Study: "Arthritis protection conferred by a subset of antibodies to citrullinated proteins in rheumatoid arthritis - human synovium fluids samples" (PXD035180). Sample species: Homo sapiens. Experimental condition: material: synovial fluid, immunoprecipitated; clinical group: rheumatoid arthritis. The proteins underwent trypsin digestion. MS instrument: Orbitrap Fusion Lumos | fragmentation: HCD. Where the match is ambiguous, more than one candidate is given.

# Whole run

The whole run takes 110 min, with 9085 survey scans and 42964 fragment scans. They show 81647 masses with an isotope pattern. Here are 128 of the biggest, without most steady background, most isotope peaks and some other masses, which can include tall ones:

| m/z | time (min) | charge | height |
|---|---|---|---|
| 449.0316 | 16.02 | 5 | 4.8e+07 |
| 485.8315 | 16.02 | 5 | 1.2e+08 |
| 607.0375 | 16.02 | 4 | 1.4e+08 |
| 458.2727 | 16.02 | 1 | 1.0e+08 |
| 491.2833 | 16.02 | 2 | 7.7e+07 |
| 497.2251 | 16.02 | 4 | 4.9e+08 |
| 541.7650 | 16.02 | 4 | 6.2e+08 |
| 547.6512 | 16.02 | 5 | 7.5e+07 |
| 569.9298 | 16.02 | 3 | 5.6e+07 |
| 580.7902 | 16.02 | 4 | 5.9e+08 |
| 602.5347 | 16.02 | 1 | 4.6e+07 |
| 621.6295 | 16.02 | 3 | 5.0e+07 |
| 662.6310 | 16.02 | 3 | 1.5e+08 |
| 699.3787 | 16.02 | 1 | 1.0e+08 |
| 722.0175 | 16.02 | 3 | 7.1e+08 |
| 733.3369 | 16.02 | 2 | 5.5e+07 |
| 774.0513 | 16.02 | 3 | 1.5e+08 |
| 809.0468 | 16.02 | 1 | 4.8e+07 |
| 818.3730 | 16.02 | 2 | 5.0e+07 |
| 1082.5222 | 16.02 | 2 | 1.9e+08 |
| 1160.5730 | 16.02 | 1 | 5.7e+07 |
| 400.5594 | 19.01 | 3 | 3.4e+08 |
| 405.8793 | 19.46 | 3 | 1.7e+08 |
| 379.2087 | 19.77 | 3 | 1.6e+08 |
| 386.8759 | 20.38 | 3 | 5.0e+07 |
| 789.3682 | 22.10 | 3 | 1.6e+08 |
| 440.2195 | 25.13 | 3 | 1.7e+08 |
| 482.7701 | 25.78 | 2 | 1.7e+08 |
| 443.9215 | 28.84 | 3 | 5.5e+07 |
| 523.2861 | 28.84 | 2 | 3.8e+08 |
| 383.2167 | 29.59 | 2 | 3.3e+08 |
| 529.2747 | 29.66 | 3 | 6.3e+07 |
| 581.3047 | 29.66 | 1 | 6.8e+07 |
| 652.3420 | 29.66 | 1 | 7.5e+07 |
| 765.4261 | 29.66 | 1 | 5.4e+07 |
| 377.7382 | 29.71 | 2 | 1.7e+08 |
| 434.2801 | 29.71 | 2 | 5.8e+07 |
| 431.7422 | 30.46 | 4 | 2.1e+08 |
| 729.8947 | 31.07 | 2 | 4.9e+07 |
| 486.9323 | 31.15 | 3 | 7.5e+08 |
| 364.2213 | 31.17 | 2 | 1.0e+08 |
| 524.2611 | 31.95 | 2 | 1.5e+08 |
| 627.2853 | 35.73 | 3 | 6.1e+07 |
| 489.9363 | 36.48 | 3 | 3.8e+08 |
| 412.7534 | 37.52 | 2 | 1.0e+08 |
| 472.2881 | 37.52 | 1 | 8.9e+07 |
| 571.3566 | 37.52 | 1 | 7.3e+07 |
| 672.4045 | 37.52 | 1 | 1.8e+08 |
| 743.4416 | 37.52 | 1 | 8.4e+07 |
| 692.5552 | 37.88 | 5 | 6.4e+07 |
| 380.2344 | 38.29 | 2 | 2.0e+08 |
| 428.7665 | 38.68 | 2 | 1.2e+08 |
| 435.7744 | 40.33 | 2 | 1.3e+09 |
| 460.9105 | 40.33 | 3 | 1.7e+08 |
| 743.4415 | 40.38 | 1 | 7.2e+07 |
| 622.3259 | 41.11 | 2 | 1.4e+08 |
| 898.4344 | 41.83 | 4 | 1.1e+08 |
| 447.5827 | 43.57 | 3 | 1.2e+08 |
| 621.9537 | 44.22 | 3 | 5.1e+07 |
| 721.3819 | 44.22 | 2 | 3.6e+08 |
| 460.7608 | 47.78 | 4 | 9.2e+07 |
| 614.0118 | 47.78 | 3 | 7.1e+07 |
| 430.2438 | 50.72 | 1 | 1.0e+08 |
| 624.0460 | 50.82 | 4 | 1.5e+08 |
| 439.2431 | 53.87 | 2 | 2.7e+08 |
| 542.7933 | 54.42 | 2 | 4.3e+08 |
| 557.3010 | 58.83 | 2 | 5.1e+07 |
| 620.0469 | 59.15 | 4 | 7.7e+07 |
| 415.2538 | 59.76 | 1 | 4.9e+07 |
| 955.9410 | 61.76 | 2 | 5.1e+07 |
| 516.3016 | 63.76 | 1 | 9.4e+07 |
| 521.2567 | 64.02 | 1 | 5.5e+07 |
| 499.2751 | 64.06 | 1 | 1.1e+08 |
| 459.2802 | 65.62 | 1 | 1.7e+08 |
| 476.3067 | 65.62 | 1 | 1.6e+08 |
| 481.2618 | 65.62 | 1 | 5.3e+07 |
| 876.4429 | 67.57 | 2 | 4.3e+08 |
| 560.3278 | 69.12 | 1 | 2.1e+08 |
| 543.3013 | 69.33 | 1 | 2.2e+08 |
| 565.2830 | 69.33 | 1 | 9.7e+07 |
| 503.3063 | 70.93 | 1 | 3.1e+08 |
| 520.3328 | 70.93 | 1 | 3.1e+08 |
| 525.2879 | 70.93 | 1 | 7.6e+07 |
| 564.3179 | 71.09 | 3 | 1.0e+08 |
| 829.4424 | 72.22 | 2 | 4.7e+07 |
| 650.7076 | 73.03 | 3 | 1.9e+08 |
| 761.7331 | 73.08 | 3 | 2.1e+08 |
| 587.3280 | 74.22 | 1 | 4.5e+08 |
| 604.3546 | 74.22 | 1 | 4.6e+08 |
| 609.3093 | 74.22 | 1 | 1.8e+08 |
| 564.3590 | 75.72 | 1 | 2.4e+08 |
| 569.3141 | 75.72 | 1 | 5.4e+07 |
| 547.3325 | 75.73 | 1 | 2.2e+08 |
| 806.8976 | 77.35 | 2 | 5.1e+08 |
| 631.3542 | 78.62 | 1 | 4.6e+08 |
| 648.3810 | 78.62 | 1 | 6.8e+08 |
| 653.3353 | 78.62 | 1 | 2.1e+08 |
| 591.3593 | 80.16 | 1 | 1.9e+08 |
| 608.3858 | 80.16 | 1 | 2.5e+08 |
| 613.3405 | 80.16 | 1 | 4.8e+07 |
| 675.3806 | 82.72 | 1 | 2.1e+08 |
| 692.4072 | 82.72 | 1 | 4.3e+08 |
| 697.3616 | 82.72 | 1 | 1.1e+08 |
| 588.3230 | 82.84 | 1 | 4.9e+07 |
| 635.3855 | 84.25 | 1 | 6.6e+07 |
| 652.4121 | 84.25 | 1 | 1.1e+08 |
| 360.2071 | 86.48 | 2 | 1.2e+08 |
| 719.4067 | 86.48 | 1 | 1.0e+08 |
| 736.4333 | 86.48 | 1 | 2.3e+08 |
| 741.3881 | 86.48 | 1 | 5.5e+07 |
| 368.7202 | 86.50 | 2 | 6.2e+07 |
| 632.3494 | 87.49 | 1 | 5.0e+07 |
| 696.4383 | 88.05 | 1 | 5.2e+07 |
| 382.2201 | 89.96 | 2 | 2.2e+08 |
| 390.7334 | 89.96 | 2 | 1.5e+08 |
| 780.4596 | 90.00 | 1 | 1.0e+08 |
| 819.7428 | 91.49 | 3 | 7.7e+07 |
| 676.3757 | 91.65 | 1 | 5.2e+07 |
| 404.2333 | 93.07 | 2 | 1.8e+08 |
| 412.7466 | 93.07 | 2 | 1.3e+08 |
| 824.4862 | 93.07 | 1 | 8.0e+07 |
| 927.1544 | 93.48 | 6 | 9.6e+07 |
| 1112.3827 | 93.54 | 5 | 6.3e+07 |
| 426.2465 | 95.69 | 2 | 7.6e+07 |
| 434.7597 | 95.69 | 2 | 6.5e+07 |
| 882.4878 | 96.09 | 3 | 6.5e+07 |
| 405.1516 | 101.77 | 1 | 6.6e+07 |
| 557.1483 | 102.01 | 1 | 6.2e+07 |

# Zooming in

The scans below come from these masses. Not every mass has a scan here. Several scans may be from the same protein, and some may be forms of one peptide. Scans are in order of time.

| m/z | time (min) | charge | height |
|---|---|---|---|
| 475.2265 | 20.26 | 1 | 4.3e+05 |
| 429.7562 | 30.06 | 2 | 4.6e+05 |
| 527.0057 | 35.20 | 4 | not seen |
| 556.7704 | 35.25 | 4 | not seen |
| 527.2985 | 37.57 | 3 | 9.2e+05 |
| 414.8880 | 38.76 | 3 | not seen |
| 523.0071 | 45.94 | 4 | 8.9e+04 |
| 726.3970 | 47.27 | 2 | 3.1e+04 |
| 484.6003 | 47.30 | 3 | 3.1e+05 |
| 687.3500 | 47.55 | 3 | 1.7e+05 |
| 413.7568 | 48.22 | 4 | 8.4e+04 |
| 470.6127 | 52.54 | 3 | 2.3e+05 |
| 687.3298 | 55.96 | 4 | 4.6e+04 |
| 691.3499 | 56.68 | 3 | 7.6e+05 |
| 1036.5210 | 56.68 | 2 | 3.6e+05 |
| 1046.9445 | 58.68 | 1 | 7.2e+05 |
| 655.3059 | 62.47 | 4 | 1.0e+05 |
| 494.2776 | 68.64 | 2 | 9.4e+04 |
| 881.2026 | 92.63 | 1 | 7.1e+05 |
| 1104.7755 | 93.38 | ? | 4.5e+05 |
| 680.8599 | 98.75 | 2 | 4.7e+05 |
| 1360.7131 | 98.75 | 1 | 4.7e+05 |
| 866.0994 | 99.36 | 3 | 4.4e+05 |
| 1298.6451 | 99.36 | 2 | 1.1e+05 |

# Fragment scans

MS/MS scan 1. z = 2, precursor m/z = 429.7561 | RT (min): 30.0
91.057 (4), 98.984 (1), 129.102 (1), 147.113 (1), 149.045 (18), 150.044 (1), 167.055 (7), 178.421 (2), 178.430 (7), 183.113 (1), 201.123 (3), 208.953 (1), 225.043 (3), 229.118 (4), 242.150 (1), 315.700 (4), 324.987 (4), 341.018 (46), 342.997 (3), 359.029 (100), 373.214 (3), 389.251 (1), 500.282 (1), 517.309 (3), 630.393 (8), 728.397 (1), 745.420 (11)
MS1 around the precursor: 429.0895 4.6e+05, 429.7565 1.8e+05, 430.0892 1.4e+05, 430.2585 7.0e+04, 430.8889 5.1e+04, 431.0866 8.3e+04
Peptide call: LDIQNKK
Conf.: confident, 99%
Source protein: Apolipoprotein B-100 (APOB, P04114)
Peak annotations: {"y6": 745.420, "y5": 630.393, "y5^2": 315.700, "b2": 229.118, "y6^2": 373.214, "a2": 201.123, "y4": 517.309, "y3": 389.251, "y1-H2O": 129.102, "y6-NH3": 728.397, "y1": 147.113, "y4-NH3": 500.282}

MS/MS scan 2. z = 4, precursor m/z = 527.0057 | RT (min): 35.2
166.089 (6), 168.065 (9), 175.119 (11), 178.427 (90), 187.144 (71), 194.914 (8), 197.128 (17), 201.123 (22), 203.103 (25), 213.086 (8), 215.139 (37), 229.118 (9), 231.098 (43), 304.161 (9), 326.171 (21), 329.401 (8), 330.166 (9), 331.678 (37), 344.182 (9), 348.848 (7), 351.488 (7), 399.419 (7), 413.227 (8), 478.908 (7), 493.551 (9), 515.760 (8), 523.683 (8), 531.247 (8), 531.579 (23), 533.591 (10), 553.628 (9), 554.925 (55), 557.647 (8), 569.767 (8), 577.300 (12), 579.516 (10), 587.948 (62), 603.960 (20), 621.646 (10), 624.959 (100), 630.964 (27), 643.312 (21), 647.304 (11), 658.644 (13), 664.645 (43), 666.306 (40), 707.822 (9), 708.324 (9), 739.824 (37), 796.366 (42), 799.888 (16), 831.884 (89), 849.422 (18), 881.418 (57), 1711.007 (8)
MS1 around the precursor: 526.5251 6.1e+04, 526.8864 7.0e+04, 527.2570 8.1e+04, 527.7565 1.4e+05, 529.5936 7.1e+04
Peptide call: ITEVALM(ox)GHLSC(cam)DTKEER
Conf.: confident, 99%
Source protein: Apolipoprotein B-100 (APOB, P04114)
Peak annotations: {"y14^2": 831.884, "a2": 187.144, "y15^3": 587.948, "y15^2": 881.418, "y14^3": 554.925, "internal-TE": 231.098, "y17^3": 664.645, "y13^2": 796.366, "y11^2": 666.306, "y5^2": 331.678, "y12^2": 739.824, "b2": 215.139, "y16^3": 630.964, "internal-TE-CO": 203.103, "internal-LS": 201.123, "b3-H2O": 326.171, "y15-CH4SO^2": 849.422, "b2-H2O": 197.128, "y14-CH4SO^2": 799.888, "y1": 175.119, "internal-TEV": 330.166, "y12-CH4SO^2 iso1": 708.324, "y12-CH4SO^2": 707.822, "b3": 344.182, "y2": 304.161, "y12^3": 493.551, "internal-EV": 229.118, "y13^3": 531.247, "internal-TE-H2O": 213.086}

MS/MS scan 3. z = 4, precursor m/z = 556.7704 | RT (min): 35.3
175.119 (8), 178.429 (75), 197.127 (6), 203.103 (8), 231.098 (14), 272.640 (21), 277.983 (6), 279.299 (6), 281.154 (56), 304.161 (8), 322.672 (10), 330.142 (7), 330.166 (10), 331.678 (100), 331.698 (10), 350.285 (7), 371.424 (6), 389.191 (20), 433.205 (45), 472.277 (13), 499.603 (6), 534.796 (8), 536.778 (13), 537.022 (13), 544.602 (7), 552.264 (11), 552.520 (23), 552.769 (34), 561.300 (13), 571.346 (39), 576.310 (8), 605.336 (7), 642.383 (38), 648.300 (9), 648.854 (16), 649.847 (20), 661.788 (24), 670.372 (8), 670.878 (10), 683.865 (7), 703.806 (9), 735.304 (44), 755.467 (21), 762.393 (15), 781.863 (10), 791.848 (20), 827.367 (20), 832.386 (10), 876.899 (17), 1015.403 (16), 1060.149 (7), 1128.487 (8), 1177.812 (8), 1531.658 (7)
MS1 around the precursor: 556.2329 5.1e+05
Compared with scan 2, the neutral mass is about 119.06 Da heavier. The peaks in common include that scan's y1, y2 and y5^2.
Peptide call: KITEVALM(ox)GHLSC(triox)DTKEER
Conf.: probable, 90%
Source protein: Apolipoprotein B-100 (APOB, P04114)
Peak annotations: {"y5^2": 331.678, "y4^2": 281.154, "y3": 433.205, "y12^2": 735.304, "b5": 571.346, "b6": 642.383, "parent-NH3^4 iso1": 552.769, "y11^2": 661.788, "parent-NH3^4": 552.520, "b7": 755.467, "y4-NH3^2": 272.640, "y6^2": 389.191, "y13^2": 791.848, "y14^2": 827.367, "y15^2": 876.899, "b12^2": 648.854, "y8": 1015.403, "internal-TE": 231.098, "b4": 472.277, "y4": 561.300, "parent-H2O^4": 552.264, "y5-H2O^2": 322.672, "b14^2": 781.863, "b15^2": 832.386, "internal-TEV": 330.166, "y2": 304.161, "y1": 175.119, "y9": 1128.487, "internal-TE-CO": 203.103, "b11^2": 605.336}

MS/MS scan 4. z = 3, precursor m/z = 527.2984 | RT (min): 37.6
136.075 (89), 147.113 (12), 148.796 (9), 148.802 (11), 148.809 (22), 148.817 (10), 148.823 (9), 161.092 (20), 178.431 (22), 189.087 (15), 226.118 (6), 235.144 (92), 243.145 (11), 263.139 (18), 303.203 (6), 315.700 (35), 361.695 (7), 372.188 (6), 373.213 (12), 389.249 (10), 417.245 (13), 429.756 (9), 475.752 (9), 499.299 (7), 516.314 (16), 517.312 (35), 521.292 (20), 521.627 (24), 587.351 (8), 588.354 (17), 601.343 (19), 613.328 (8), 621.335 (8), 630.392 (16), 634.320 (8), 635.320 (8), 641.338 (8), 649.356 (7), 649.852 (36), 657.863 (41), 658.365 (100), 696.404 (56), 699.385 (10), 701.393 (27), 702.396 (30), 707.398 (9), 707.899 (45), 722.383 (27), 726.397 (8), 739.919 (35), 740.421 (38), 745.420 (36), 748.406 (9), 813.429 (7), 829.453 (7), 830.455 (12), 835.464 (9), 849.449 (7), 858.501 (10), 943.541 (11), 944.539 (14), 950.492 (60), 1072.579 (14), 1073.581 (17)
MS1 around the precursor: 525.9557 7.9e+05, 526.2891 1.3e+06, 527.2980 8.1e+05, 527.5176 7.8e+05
Relative to scan 1, this peptide measures about 721.38 Da heavier. Shared peaks include that scan's y1, y3, y4, y5, y5^2, y6 and y6^2. Moved by the same mass: scan 1's b2 to 950.492 (b8 here).
Peptide call: TSYRLTLDIQNKK
Conf.: confident, 99%
Source protein: Apolipoprotein B-100 (APOB, P04114)
Peak annotations: {"Imm-Y": 136.075, "b8": 950.492, "y11^2": 696.404, "y12^2 iso1": 740.421, "y6": 745.420, "y12^2": 739.919, "y4": 517.312, "y5^2": 315.700, "b6": 722.383, "parent-NH3^3": 521.627, "a2": 161.092, "parent-H2O^3": 521.292, "y5": 630.392, "b2": 189.087, "y6^2": 373.213, "y1": 147.113, "internal-NK": 243.145, "y7": 858.501, "y3": 389.249, "b8^2": 475.752, "y7^2": 429.756, "b7": 835.464, "b5": 621.335, "y4-H2O": 499.299, "b6^2": 361.695}
Likely co-fragmented peptide: YVNKEIQNAVNGVK/3 at m/z 525.96, with b2 263.139, y3 303.203, y4 417.245, y5 516.314, y6 587.351, b5 634.320, y7 701.393, y8 829.453

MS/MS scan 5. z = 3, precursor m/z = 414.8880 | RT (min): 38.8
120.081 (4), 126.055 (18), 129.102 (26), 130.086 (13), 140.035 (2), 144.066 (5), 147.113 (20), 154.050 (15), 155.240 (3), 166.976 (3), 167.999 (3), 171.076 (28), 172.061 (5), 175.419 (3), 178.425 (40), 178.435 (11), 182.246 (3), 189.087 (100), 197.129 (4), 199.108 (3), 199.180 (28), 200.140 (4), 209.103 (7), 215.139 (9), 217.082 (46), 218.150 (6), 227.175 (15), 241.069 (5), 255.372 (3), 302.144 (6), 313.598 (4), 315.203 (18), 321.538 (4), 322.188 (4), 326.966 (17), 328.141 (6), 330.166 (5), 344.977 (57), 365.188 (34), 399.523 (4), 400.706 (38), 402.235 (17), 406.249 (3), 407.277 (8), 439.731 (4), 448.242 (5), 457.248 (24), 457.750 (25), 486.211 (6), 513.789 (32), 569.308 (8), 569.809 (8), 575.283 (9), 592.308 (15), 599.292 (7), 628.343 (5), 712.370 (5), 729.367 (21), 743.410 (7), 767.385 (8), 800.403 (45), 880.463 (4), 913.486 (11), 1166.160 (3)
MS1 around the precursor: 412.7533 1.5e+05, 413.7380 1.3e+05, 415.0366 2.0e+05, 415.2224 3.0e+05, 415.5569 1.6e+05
Peptide call: SEILAHW(kyn)SPAK
Conf.: probable, 90%
Source protein: Apolipoprotein B-100 (APOB, P04114)
Peak annotations: {"a2": 189.087, "b2": 217.082, "y7": 800.403, "y7^2": 400.706, "y6^2": 365.188, "y9^2": 513.789, "internal-IL-CO": 199.180, "y1-H2O": 129.102, "y8^2 iso1": 457.750, "y8^2": 457.248, "y6": 729.367, "y1": 147.113, "y3": 315.203, "y4": 402.235, "y5": 592.308, "internal-IL": 227.175, "y1-NH3": 130.086, "y8": 913.486, "y5-NH3": 575.283, "y10-H2O^2 iso1": 569.809, "y10-H2O^2": 569.308, "internal-AH": 209.103, "y2": 218.150, "internal-HW(kyn)": 328.141, "internal-AHW(kyn)S": 486.211, "b3": 330.166, "y8-H2O^2": 448.242, "internal-LAH": 322.188, "y2-H2O": 200.140}

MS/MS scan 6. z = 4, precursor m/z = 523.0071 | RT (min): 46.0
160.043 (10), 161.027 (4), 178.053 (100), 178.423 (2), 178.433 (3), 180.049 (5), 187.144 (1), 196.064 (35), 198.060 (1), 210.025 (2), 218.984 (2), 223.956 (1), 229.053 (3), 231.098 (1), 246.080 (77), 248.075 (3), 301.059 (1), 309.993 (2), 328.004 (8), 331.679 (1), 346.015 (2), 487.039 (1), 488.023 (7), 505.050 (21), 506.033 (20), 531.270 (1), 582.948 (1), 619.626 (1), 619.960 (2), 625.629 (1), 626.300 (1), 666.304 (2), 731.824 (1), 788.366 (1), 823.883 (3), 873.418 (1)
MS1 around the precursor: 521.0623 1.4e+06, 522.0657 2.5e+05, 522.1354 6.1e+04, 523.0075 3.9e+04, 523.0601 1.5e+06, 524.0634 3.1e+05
Relative to scan 2, this peptide measures about 15.99 Da lighter. The peaks in common include scan 2's y5^2 and y11^2. Moved by the same mass, divided by the ion's charge: that scan's y12^2 to 731.824, y13^2 to 788.366, y14^2 to 823.883, y15^2 to 873.418, y16^3 to 625.629.
Peptide call: ITEVALMGHLSC(cam)DTKEER
Conf.: probable, 90%
Source protein: Apolipoprotein B-100 (APOB, P04114)
Peak annotations: {"y14^2": 823.883, "y11^2": 666.304, "y13^2": 788.366, "a2": 187.144, "y12^2": 731.824, "y15^2": 873.418, "y16^3": 625.629, "y5^2": 331.679}

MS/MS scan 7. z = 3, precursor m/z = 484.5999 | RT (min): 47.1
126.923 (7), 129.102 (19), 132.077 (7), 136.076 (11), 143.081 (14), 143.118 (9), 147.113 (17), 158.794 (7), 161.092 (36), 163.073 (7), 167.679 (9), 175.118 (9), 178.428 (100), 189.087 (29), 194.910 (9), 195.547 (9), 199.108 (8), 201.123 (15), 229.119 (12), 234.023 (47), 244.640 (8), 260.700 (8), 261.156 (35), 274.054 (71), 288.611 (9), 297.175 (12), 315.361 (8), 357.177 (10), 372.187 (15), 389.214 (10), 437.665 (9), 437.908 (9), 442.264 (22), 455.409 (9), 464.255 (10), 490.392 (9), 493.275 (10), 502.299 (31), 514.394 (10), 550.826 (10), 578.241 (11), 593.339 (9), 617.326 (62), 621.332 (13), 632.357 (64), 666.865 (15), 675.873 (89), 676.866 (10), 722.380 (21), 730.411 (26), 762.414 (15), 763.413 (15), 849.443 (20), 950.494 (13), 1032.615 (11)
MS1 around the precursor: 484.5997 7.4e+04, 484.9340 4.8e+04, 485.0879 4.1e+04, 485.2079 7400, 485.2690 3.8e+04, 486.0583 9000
Relative to scan 4, the neutral mass is about 128.10 Da lighter. Shared peaks include that scan's b2, b5, b6, b8 and y1. Moved by the same mass: scan 4's y3 to 261.156 (y2 here), y4 to 389.214 (y3 here), y5 to 502.299 (y4 here), y6 to 617.326 (y5 here), y7 to 730.411 (y6 here).
Peptide call: TSYRLTLDIQNK
Conf.: confident, 99%
Source protein: Apolipoprotein B-100 (APOB, P04114)
Peak annotations: {"y11^2": 675.873, "y10^2": 632.357, "y5": 617.326, "a2": 161.092, "y2": 261.156, "y4": 502.299, "b2": 189.087, "y6": 730.411, "b6": 722.380, "y1-H2O": 129.102, "y1": 147.113, "internal-LD-CO": 201.123, "y3-NH3": 372.187, "y11-H2O^2": 666.865, "b5": 621.332, "b8": 950.494, "internal-LD": 229.119, "Imm-Y": 136.076, "y9^2": 550.826, "internal-DIQ": 357.177, "y3": 389.214, "a5": 593.339}

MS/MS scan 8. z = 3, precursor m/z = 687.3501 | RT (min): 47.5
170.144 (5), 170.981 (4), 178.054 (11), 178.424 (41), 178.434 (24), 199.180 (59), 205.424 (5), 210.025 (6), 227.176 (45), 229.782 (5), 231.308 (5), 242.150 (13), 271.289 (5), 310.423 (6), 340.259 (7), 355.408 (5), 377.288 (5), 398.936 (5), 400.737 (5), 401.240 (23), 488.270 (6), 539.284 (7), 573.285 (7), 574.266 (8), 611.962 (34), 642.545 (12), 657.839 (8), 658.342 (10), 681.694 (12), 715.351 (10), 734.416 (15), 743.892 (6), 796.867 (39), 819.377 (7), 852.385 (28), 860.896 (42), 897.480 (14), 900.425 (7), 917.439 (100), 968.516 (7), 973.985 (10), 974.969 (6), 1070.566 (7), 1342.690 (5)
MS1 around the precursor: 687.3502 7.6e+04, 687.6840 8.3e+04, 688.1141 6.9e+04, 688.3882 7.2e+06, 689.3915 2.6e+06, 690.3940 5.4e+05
Peptide call: LLLQM(diox)DSSATAYGSTVSKR
Conf.: probable, 90%
Source protein: Apolipoprotein B-100 (APOB, P04114)
Peak annotations: {"y17^2": 917.439, "a2": 199.180, "b2": 227.176, "y16^2": 860.896, "y15^2": 796.867, "y17^3": 611.962, "y16-NH3^2": 852.385, "y7": 734.416, "y8": 897.480, "internal-LQ": 242.150, "y13^2 iso1": 658.342, "y14^2": 715.351, "y18^2": 973.985, "y13^2": 657.839, "y16^3": 574.266, "b3": 340.259, "y9": 968.516}

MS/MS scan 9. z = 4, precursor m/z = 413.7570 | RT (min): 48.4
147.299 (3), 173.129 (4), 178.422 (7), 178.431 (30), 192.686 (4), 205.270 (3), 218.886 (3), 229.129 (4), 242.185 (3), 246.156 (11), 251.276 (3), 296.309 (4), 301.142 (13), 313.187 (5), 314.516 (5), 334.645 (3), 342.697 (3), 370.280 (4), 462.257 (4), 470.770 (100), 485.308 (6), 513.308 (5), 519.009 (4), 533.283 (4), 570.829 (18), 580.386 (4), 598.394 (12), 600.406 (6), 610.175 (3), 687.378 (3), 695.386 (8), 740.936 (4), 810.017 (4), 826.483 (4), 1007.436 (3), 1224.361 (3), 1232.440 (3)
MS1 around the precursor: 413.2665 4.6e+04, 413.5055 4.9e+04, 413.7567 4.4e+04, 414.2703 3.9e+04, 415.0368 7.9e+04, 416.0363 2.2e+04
Peptide call: IKGVISIPRLQAEAR via the M+1 peak
Conf.: confident, 99%
Source protein: Apolipoprotein B-100 (APOB, P04114)
Peak annotations: {"y8^2": 470.770, "y10^2": 570.829, "b6": 598.394, "y2": 246.156, "internal-PRLQAE": 695.386, "internal-LQA": 313.187, "y14^3": 513.308, "b6-H2O": 580.386, "y8-NH3^2": 462.257, "y2-NH3": 229.129, "b2": 242.185, "y6": 687.378}

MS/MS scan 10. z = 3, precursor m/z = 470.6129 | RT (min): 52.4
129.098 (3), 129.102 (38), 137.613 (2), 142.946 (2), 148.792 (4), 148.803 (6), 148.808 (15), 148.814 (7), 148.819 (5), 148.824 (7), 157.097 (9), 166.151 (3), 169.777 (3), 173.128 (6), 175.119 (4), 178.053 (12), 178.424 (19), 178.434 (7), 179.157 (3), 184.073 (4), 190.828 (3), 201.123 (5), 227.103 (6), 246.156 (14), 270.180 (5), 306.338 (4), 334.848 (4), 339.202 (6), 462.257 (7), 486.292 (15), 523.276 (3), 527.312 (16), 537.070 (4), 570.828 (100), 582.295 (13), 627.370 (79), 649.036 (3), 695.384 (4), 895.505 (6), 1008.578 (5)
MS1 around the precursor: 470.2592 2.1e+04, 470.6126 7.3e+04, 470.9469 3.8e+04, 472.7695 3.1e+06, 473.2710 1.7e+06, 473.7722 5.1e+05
Peptide call: GVISIPRLQAEAR
Conf.: probable, 90%
Source protein: Apolipoprotein B-100 (APOB, P04114)
Peak annotations: {"y10^2": 570.828, "y11^2": 627.370, "a2": 129.102, "y9^2": 527.312, "y2": 246.156, "b2": 157.097, "y8-NH3^2": 462.257, "b4-H2O": 339.202, "internal-IS-CO": 173.128, "internal-IS": 201.123, "b3": 270.180, "y1": 175.119, "internal-PRLQAE": 695.384}

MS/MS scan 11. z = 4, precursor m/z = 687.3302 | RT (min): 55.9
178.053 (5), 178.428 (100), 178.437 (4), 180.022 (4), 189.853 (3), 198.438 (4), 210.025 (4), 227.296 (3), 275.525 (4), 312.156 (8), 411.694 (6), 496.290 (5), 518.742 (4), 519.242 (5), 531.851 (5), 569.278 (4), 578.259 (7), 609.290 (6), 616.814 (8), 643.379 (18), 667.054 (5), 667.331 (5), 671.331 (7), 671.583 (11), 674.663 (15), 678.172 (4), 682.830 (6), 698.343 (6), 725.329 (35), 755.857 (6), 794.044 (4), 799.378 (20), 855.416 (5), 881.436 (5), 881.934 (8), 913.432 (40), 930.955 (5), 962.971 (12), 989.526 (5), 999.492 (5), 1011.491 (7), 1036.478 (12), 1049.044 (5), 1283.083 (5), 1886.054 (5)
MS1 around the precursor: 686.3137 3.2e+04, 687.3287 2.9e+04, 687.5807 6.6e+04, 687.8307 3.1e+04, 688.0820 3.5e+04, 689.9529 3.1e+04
Peptide call: KM(ox)TSNFPVDLSDYPKSLHM(ox)YANR
Conf.: probable, 90%
Source protein: Apolipoprotein B-100 (APOB, P04114)
Peak annotations: {"y15^2": 913.432, "b6": 725.329, "y13^2": 799.378, "y17^3": 674.663, "y16^2": 962.971, "b9": 1036.478, "parent-CH4SO^4 iso1": 671.583, "internal-PVD": 312.156, "y15-CH4SO^2 iso1": 881.934, "y10^2": 616.814, "y17^2": 1011.491, "parent-CH4SO^4": 671.331, "b5": 578.259, "y11^2": 698.343, "y15^3": 609.290, "b7^2": 411.694, "parent-H2O^4": 682.830, "y12^2": 755.857, "y15-CH4SO^2": 881.436, "b9^2 iso1": 519.242, "b9^2": 518.742}

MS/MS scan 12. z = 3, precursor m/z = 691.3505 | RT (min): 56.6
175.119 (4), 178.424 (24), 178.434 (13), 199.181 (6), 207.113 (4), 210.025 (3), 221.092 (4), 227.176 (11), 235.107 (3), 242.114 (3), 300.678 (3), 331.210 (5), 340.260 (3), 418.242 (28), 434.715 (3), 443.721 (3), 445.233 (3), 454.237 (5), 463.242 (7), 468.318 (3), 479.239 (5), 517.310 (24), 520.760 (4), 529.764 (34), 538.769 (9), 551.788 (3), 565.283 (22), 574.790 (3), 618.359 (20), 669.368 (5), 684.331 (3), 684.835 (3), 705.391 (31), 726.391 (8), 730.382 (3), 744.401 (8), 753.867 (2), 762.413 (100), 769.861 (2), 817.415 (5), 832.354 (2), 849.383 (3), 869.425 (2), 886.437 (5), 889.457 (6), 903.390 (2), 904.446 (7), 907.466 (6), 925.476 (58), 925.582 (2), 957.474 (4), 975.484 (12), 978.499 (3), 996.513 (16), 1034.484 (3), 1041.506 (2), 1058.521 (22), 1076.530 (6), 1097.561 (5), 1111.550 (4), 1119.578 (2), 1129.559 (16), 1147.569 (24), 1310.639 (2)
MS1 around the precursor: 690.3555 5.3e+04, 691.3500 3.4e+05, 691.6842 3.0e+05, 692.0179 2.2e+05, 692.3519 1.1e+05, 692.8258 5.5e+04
Peptide call: LLLQM(ox)DSSATAYGSTVSK(fo)R
Conf.: probable, 90%
Source protein: Apolipoprotein B-100 (APOB, P04114)
Peak annotations: {"y7": 762.413, "y8": 925.476, "y6": 705.391, "y3": 418.242, "y4": 517.310, "b11": 1147.569, "b10-H2O": 1058.521, "y5": 618.359, "b11-H2O": 1129.559, "y9": 996.513, "b9": 975.484, "b2": 227.176, "y7-H2O": 744.401, "b8": 904.446, "y8^2": 463.242, "a2": 199.181, "b10": 1076.530, "y8-H2O": 907.466, "y10": 1097.561, "b8-H2O": 886.437, "y8-H2O^2": 454.237, "b7": 817.415, "y2": 331.210, "y1": 175.119, "b9-H2O": 957.474, "internal-YG": 221.092, "internal-AY-CO": 207.113, "b6": 730.382, "y5-H2O^2": 300.678, "y9-H2O": 978.499, "b3": 340.260, "internal-AY": 235.107, "b4": 468.318, "b12": 1310.639, "a11": 1119.578}

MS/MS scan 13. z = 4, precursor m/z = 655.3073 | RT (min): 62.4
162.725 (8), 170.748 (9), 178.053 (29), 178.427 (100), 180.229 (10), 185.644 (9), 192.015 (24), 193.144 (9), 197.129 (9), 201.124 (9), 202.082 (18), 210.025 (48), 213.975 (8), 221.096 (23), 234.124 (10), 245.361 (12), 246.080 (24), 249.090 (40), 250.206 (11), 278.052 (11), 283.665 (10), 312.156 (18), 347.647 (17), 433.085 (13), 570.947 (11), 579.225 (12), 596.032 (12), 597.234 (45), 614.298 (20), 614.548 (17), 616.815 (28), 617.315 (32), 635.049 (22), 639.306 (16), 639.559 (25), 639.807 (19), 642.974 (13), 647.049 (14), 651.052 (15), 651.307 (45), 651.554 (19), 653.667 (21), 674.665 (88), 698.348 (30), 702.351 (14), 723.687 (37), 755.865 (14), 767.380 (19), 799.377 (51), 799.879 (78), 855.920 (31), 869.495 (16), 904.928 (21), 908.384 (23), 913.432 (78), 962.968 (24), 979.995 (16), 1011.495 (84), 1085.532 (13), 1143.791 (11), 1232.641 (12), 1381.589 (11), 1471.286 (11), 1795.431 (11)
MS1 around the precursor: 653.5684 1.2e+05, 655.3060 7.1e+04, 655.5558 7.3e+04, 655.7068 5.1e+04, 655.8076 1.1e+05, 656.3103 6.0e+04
Compared with scan 11, this peptide measures about 128.09 Da lighter. The peaks in common include scan 11's y10^2, y11^2, y12^2, y13^2, y15^2, y16^2, y17^2 and y17^3. Moved by the same mass: scan 11's b6 to 597.234 (b5 here), b9 to 908.384 (b8 here).
Peptide call: M(ox)TSNFPVDLSDYPKSLHM(ox)YANR
Conf.: probable, 90%
Source protein: Apolipoprotein B-100 (APOB, P04114)
Peak annotations: {"y17^3": 674.665, "y17^2": 1011.495, "y13^2 iso1": 799.879, "y15^2": 913.432, "y13^2": 799.377, "b5": 597.234, "parent-NH3^4 iso1": 651.307, "b2": 249.090, "y18^3": 723.687, "y10^2 iso1": 617.315, "y14^2": 855.920, "y11^2": 698.348, "y10^2": 616.815, "parent-CH4SO^4 iso1": 639.559, "y16^2": 962.968, "b8": 908.384, "a2": 221.096, "y15-NH3^2": 904.928, "parent-NH3^4 iso2": 651.554, "parent-CH4SO^4 iso2": 639.807, "y13-CH4SO^2": 767.380, "internal-PVD": 312.156, "internal-SN": 202.082, "parent-CH4SO^4": 639.306, "parent-NH3^4": 651.052, "y12^2": 755.865, "b5-H2O": 579.225, "y14^3": 570.947, "internal-PV": 197.129, "internal-LS": 201.124}

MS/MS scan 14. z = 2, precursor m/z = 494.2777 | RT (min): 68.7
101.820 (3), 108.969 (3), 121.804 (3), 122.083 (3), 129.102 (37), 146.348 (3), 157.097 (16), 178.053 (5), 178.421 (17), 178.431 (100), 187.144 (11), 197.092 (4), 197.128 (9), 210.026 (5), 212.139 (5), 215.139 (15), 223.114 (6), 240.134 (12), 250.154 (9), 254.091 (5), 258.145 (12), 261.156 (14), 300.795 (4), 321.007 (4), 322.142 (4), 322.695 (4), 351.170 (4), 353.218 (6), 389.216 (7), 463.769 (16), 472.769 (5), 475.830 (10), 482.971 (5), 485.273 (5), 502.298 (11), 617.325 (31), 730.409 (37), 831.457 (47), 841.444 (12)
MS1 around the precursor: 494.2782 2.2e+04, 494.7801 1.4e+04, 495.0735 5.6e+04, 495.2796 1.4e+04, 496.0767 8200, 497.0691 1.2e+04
Compared with scan 7, this peptide measures about 464.24 Da lighter. The peaks in common include scan 7's y2, y3, y4, y5 and y6. Shifted by that mass: scan 7's b5 to 157.097 (b1 here), b6 to 258.145 (b2 here).
Peptide call: (carb)-LTLDIQNK
Conf.: probable, 85%
Competing matches: something else (unlikely, 15%)
Source protein: Apolipoprotein B-100 (APOB, P04114)
Peak annotations: {"y7": 831.457, "y6": 730.409, "a1": 129.102, "y5": 617.325, "b1": 157.097, "internal-TL": 215.139, "y2": 261.156, "b7": 841.444, "b2-H2O": 240.134, "b2": 258.145, "y4": 502.298, "internal-TL-CO": 187.144, "internal-TL-H2O": 197.128, "y3": 389.216, "b3-H2O": 353.218, "parent-H2O^2": 485.273}

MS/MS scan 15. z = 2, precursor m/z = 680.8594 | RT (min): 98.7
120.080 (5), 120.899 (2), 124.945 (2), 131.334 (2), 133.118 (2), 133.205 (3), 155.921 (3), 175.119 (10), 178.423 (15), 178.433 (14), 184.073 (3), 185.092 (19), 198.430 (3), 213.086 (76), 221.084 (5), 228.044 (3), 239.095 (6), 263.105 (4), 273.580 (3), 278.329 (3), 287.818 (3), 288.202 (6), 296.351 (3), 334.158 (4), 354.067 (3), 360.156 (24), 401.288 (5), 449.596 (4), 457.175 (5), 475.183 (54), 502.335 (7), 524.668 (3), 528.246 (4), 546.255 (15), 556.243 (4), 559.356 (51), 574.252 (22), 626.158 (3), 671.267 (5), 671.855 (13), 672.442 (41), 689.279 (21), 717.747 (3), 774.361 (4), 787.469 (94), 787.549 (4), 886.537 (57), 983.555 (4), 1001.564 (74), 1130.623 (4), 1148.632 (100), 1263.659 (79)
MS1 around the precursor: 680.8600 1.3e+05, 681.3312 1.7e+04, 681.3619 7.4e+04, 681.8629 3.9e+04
Peptide call: PDFDVDLGTILR
Conf.: confident, 99%
Source protein: Apolipoprotein B-100 (APOB, P04114)
Peak annotations: {"y10": 1148.632, "y7": 787.469, "y11": 1263.659, "b2": 213.086, "y9": 1001.564, "y8": 886.537, "b4": 475.183, "y5": 559.356, "y6": 672.442, "b3": 360.156, "b5": 574.252, "b6": 689.279, "a2": 185.092, "a5": 546.255, "parent-H2O^2": 671.855, "y1": 175.119, "y4": 502.335, "y2": 288.202, "Imm-F": 120.080, "b4-H2O": 457.175, "y3": 401.288, "b6-H2O": 671.267, "internal-DF": 263.105, "b5-H2O": 556.243, "y10-H2O": 1130.623, "y9-H2O": 983.555}

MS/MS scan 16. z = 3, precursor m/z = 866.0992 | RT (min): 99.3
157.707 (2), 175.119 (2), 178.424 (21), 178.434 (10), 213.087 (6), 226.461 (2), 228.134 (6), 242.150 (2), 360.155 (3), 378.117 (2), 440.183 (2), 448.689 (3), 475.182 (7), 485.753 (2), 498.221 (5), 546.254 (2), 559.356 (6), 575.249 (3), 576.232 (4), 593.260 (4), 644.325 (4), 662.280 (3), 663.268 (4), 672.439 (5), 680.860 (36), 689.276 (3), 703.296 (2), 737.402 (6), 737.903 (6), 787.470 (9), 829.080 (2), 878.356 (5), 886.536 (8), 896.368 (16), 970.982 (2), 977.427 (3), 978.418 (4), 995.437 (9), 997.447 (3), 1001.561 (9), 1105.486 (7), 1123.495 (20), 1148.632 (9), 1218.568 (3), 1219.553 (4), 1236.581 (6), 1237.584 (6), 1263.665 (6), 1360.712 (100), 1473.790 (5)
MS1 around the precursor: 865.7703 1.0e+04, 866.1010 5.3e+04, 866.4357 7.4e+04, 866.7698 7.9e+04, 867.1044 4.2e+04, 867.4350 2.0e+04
Against scan 15, this peptide measures about 1235.57 Da heavier. The peaks in common include scan 15's y1, y5, y6, y7, y8, y9, y10 and y11.
Peptide call: QSM(diox)TLSSEVQIPDFDVDLGTILR
Conf.: probable, 85%
Competing matches: something else (unlikely, 15%)
Source protein: Apolipoprotein B-100 (APOB, P04114)
Peak annotations: {"y12": 1360.712, "y12^2": 680.860, "b10": 1123.495, "b8": 896.368, "y7": 787.470, "y9": 1001.561, "b9": 995.437, "y10": 1148.632, "y8": 886.536, "internal-PDFD": 475.182, "b10-H2O": 1105.486, "y13^2 iso1": 737.903, "y11": 1263.665, "internal-PD": 213.087, "b11 iso1": 1237.584, "internal-VQ": 228.134, "y5": 559.356, "y13^2": 737.402, "b11": 1236.581, "b8-H2O": 878.356, "y6": 672.439, "y13": 1473.790, "b9-NH3": 978.418, "b5": 593.260, "b6-NH3": 663.268, "b11-NH3": 1219.553, "b5-NH3": 576.232, "internal-PDF": 360.155, "internal-PDFDVD": 689.276, "b5-H2O": 575.249, "b6-H2O": 662.280, "b9-H2O": 977.427, "b11-H2O": 1218.568, "internal-QI": 242.150, "y1": 175.119}

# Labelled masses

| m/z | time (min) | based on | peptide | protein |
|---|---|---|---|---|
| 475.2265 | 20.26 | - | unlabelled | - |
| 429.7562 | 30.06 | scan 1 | LDIQNKK | APOB |
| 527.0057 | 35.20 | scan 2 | ITEVALM(ox)GHLSC(cam)DTKEER | APOB |
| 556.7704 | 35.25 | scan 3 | KITEVALM(ox)GHLSC(triox)DTKEER | APOB |
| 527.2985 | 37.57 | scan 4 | TSYRLTLDIQNKK | APOB |
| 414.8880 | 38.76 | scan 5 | SEILAHW(kyn)SPAK | APOB |
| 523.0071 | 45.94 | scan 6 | ITEVALMGHLSC(cam)DTKEER | APOB |
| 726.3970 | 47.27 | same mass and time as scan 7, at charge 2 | TSYRLTLDIQNK | APOB |
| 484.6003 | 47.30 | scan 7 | TSYRLTLDIQNK | APOB |
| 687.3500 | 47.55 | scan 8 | LLLQM(diox)DSSATAYGSTVSKR | APOB |
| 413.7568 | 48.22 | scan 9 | IKGVISIPRLQAEAR via the M+1 peak | APOB |
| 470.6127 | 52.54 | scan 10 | GVISIPRLQAEAR | APOB |
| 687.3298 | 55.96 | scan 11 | KM(ox)TSNFPVDLSDYPKSLHM(ox)YANR | APOB |
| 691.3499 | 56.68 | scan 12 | LLLQM(ox)DSSATAYGSTVSK(fo)R | APOB |
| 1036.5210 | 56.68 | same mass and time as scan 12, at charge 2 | LLLQM(ox)DSSATAYGSTVSK(fo)R | APOB |
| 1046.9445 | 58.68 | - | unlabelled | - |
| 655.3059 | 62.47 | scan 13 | M(ox)TSNFPVDLSDYPKSLHM(ox)YANR | APOB |
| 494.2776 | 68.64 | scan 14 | (carb)-LTLDIQNK | APOB |
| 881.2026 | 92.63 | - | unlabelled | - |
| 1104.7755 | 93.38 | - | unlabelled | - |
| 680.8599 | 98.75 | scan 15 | PDFDVDLGTILR | APOB |
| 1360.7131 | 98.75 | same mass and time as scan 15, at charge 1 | PDFDVDLGTILR | APOB |
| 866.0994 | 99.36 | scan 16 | QSM(diox)TLSSEVQIPDFDVDLGTILR | APOB |
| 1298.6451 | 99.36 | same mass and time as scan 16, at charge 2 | QSM(diox)TLSSEVQIPDFDVDLGTILR | APOB |

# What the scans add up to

- Scans 1, 2, 3, 4, 5, 6, 7, 8, 9, 10, 11, 12, 13, 14, 15 and 16: 14 peptides of Apolipoprotein B-100 (APOB, P04114). These scans cover residues 1056-1078, 1088-1118, 1120-1164 and 1188-1210 of its 4563 residues.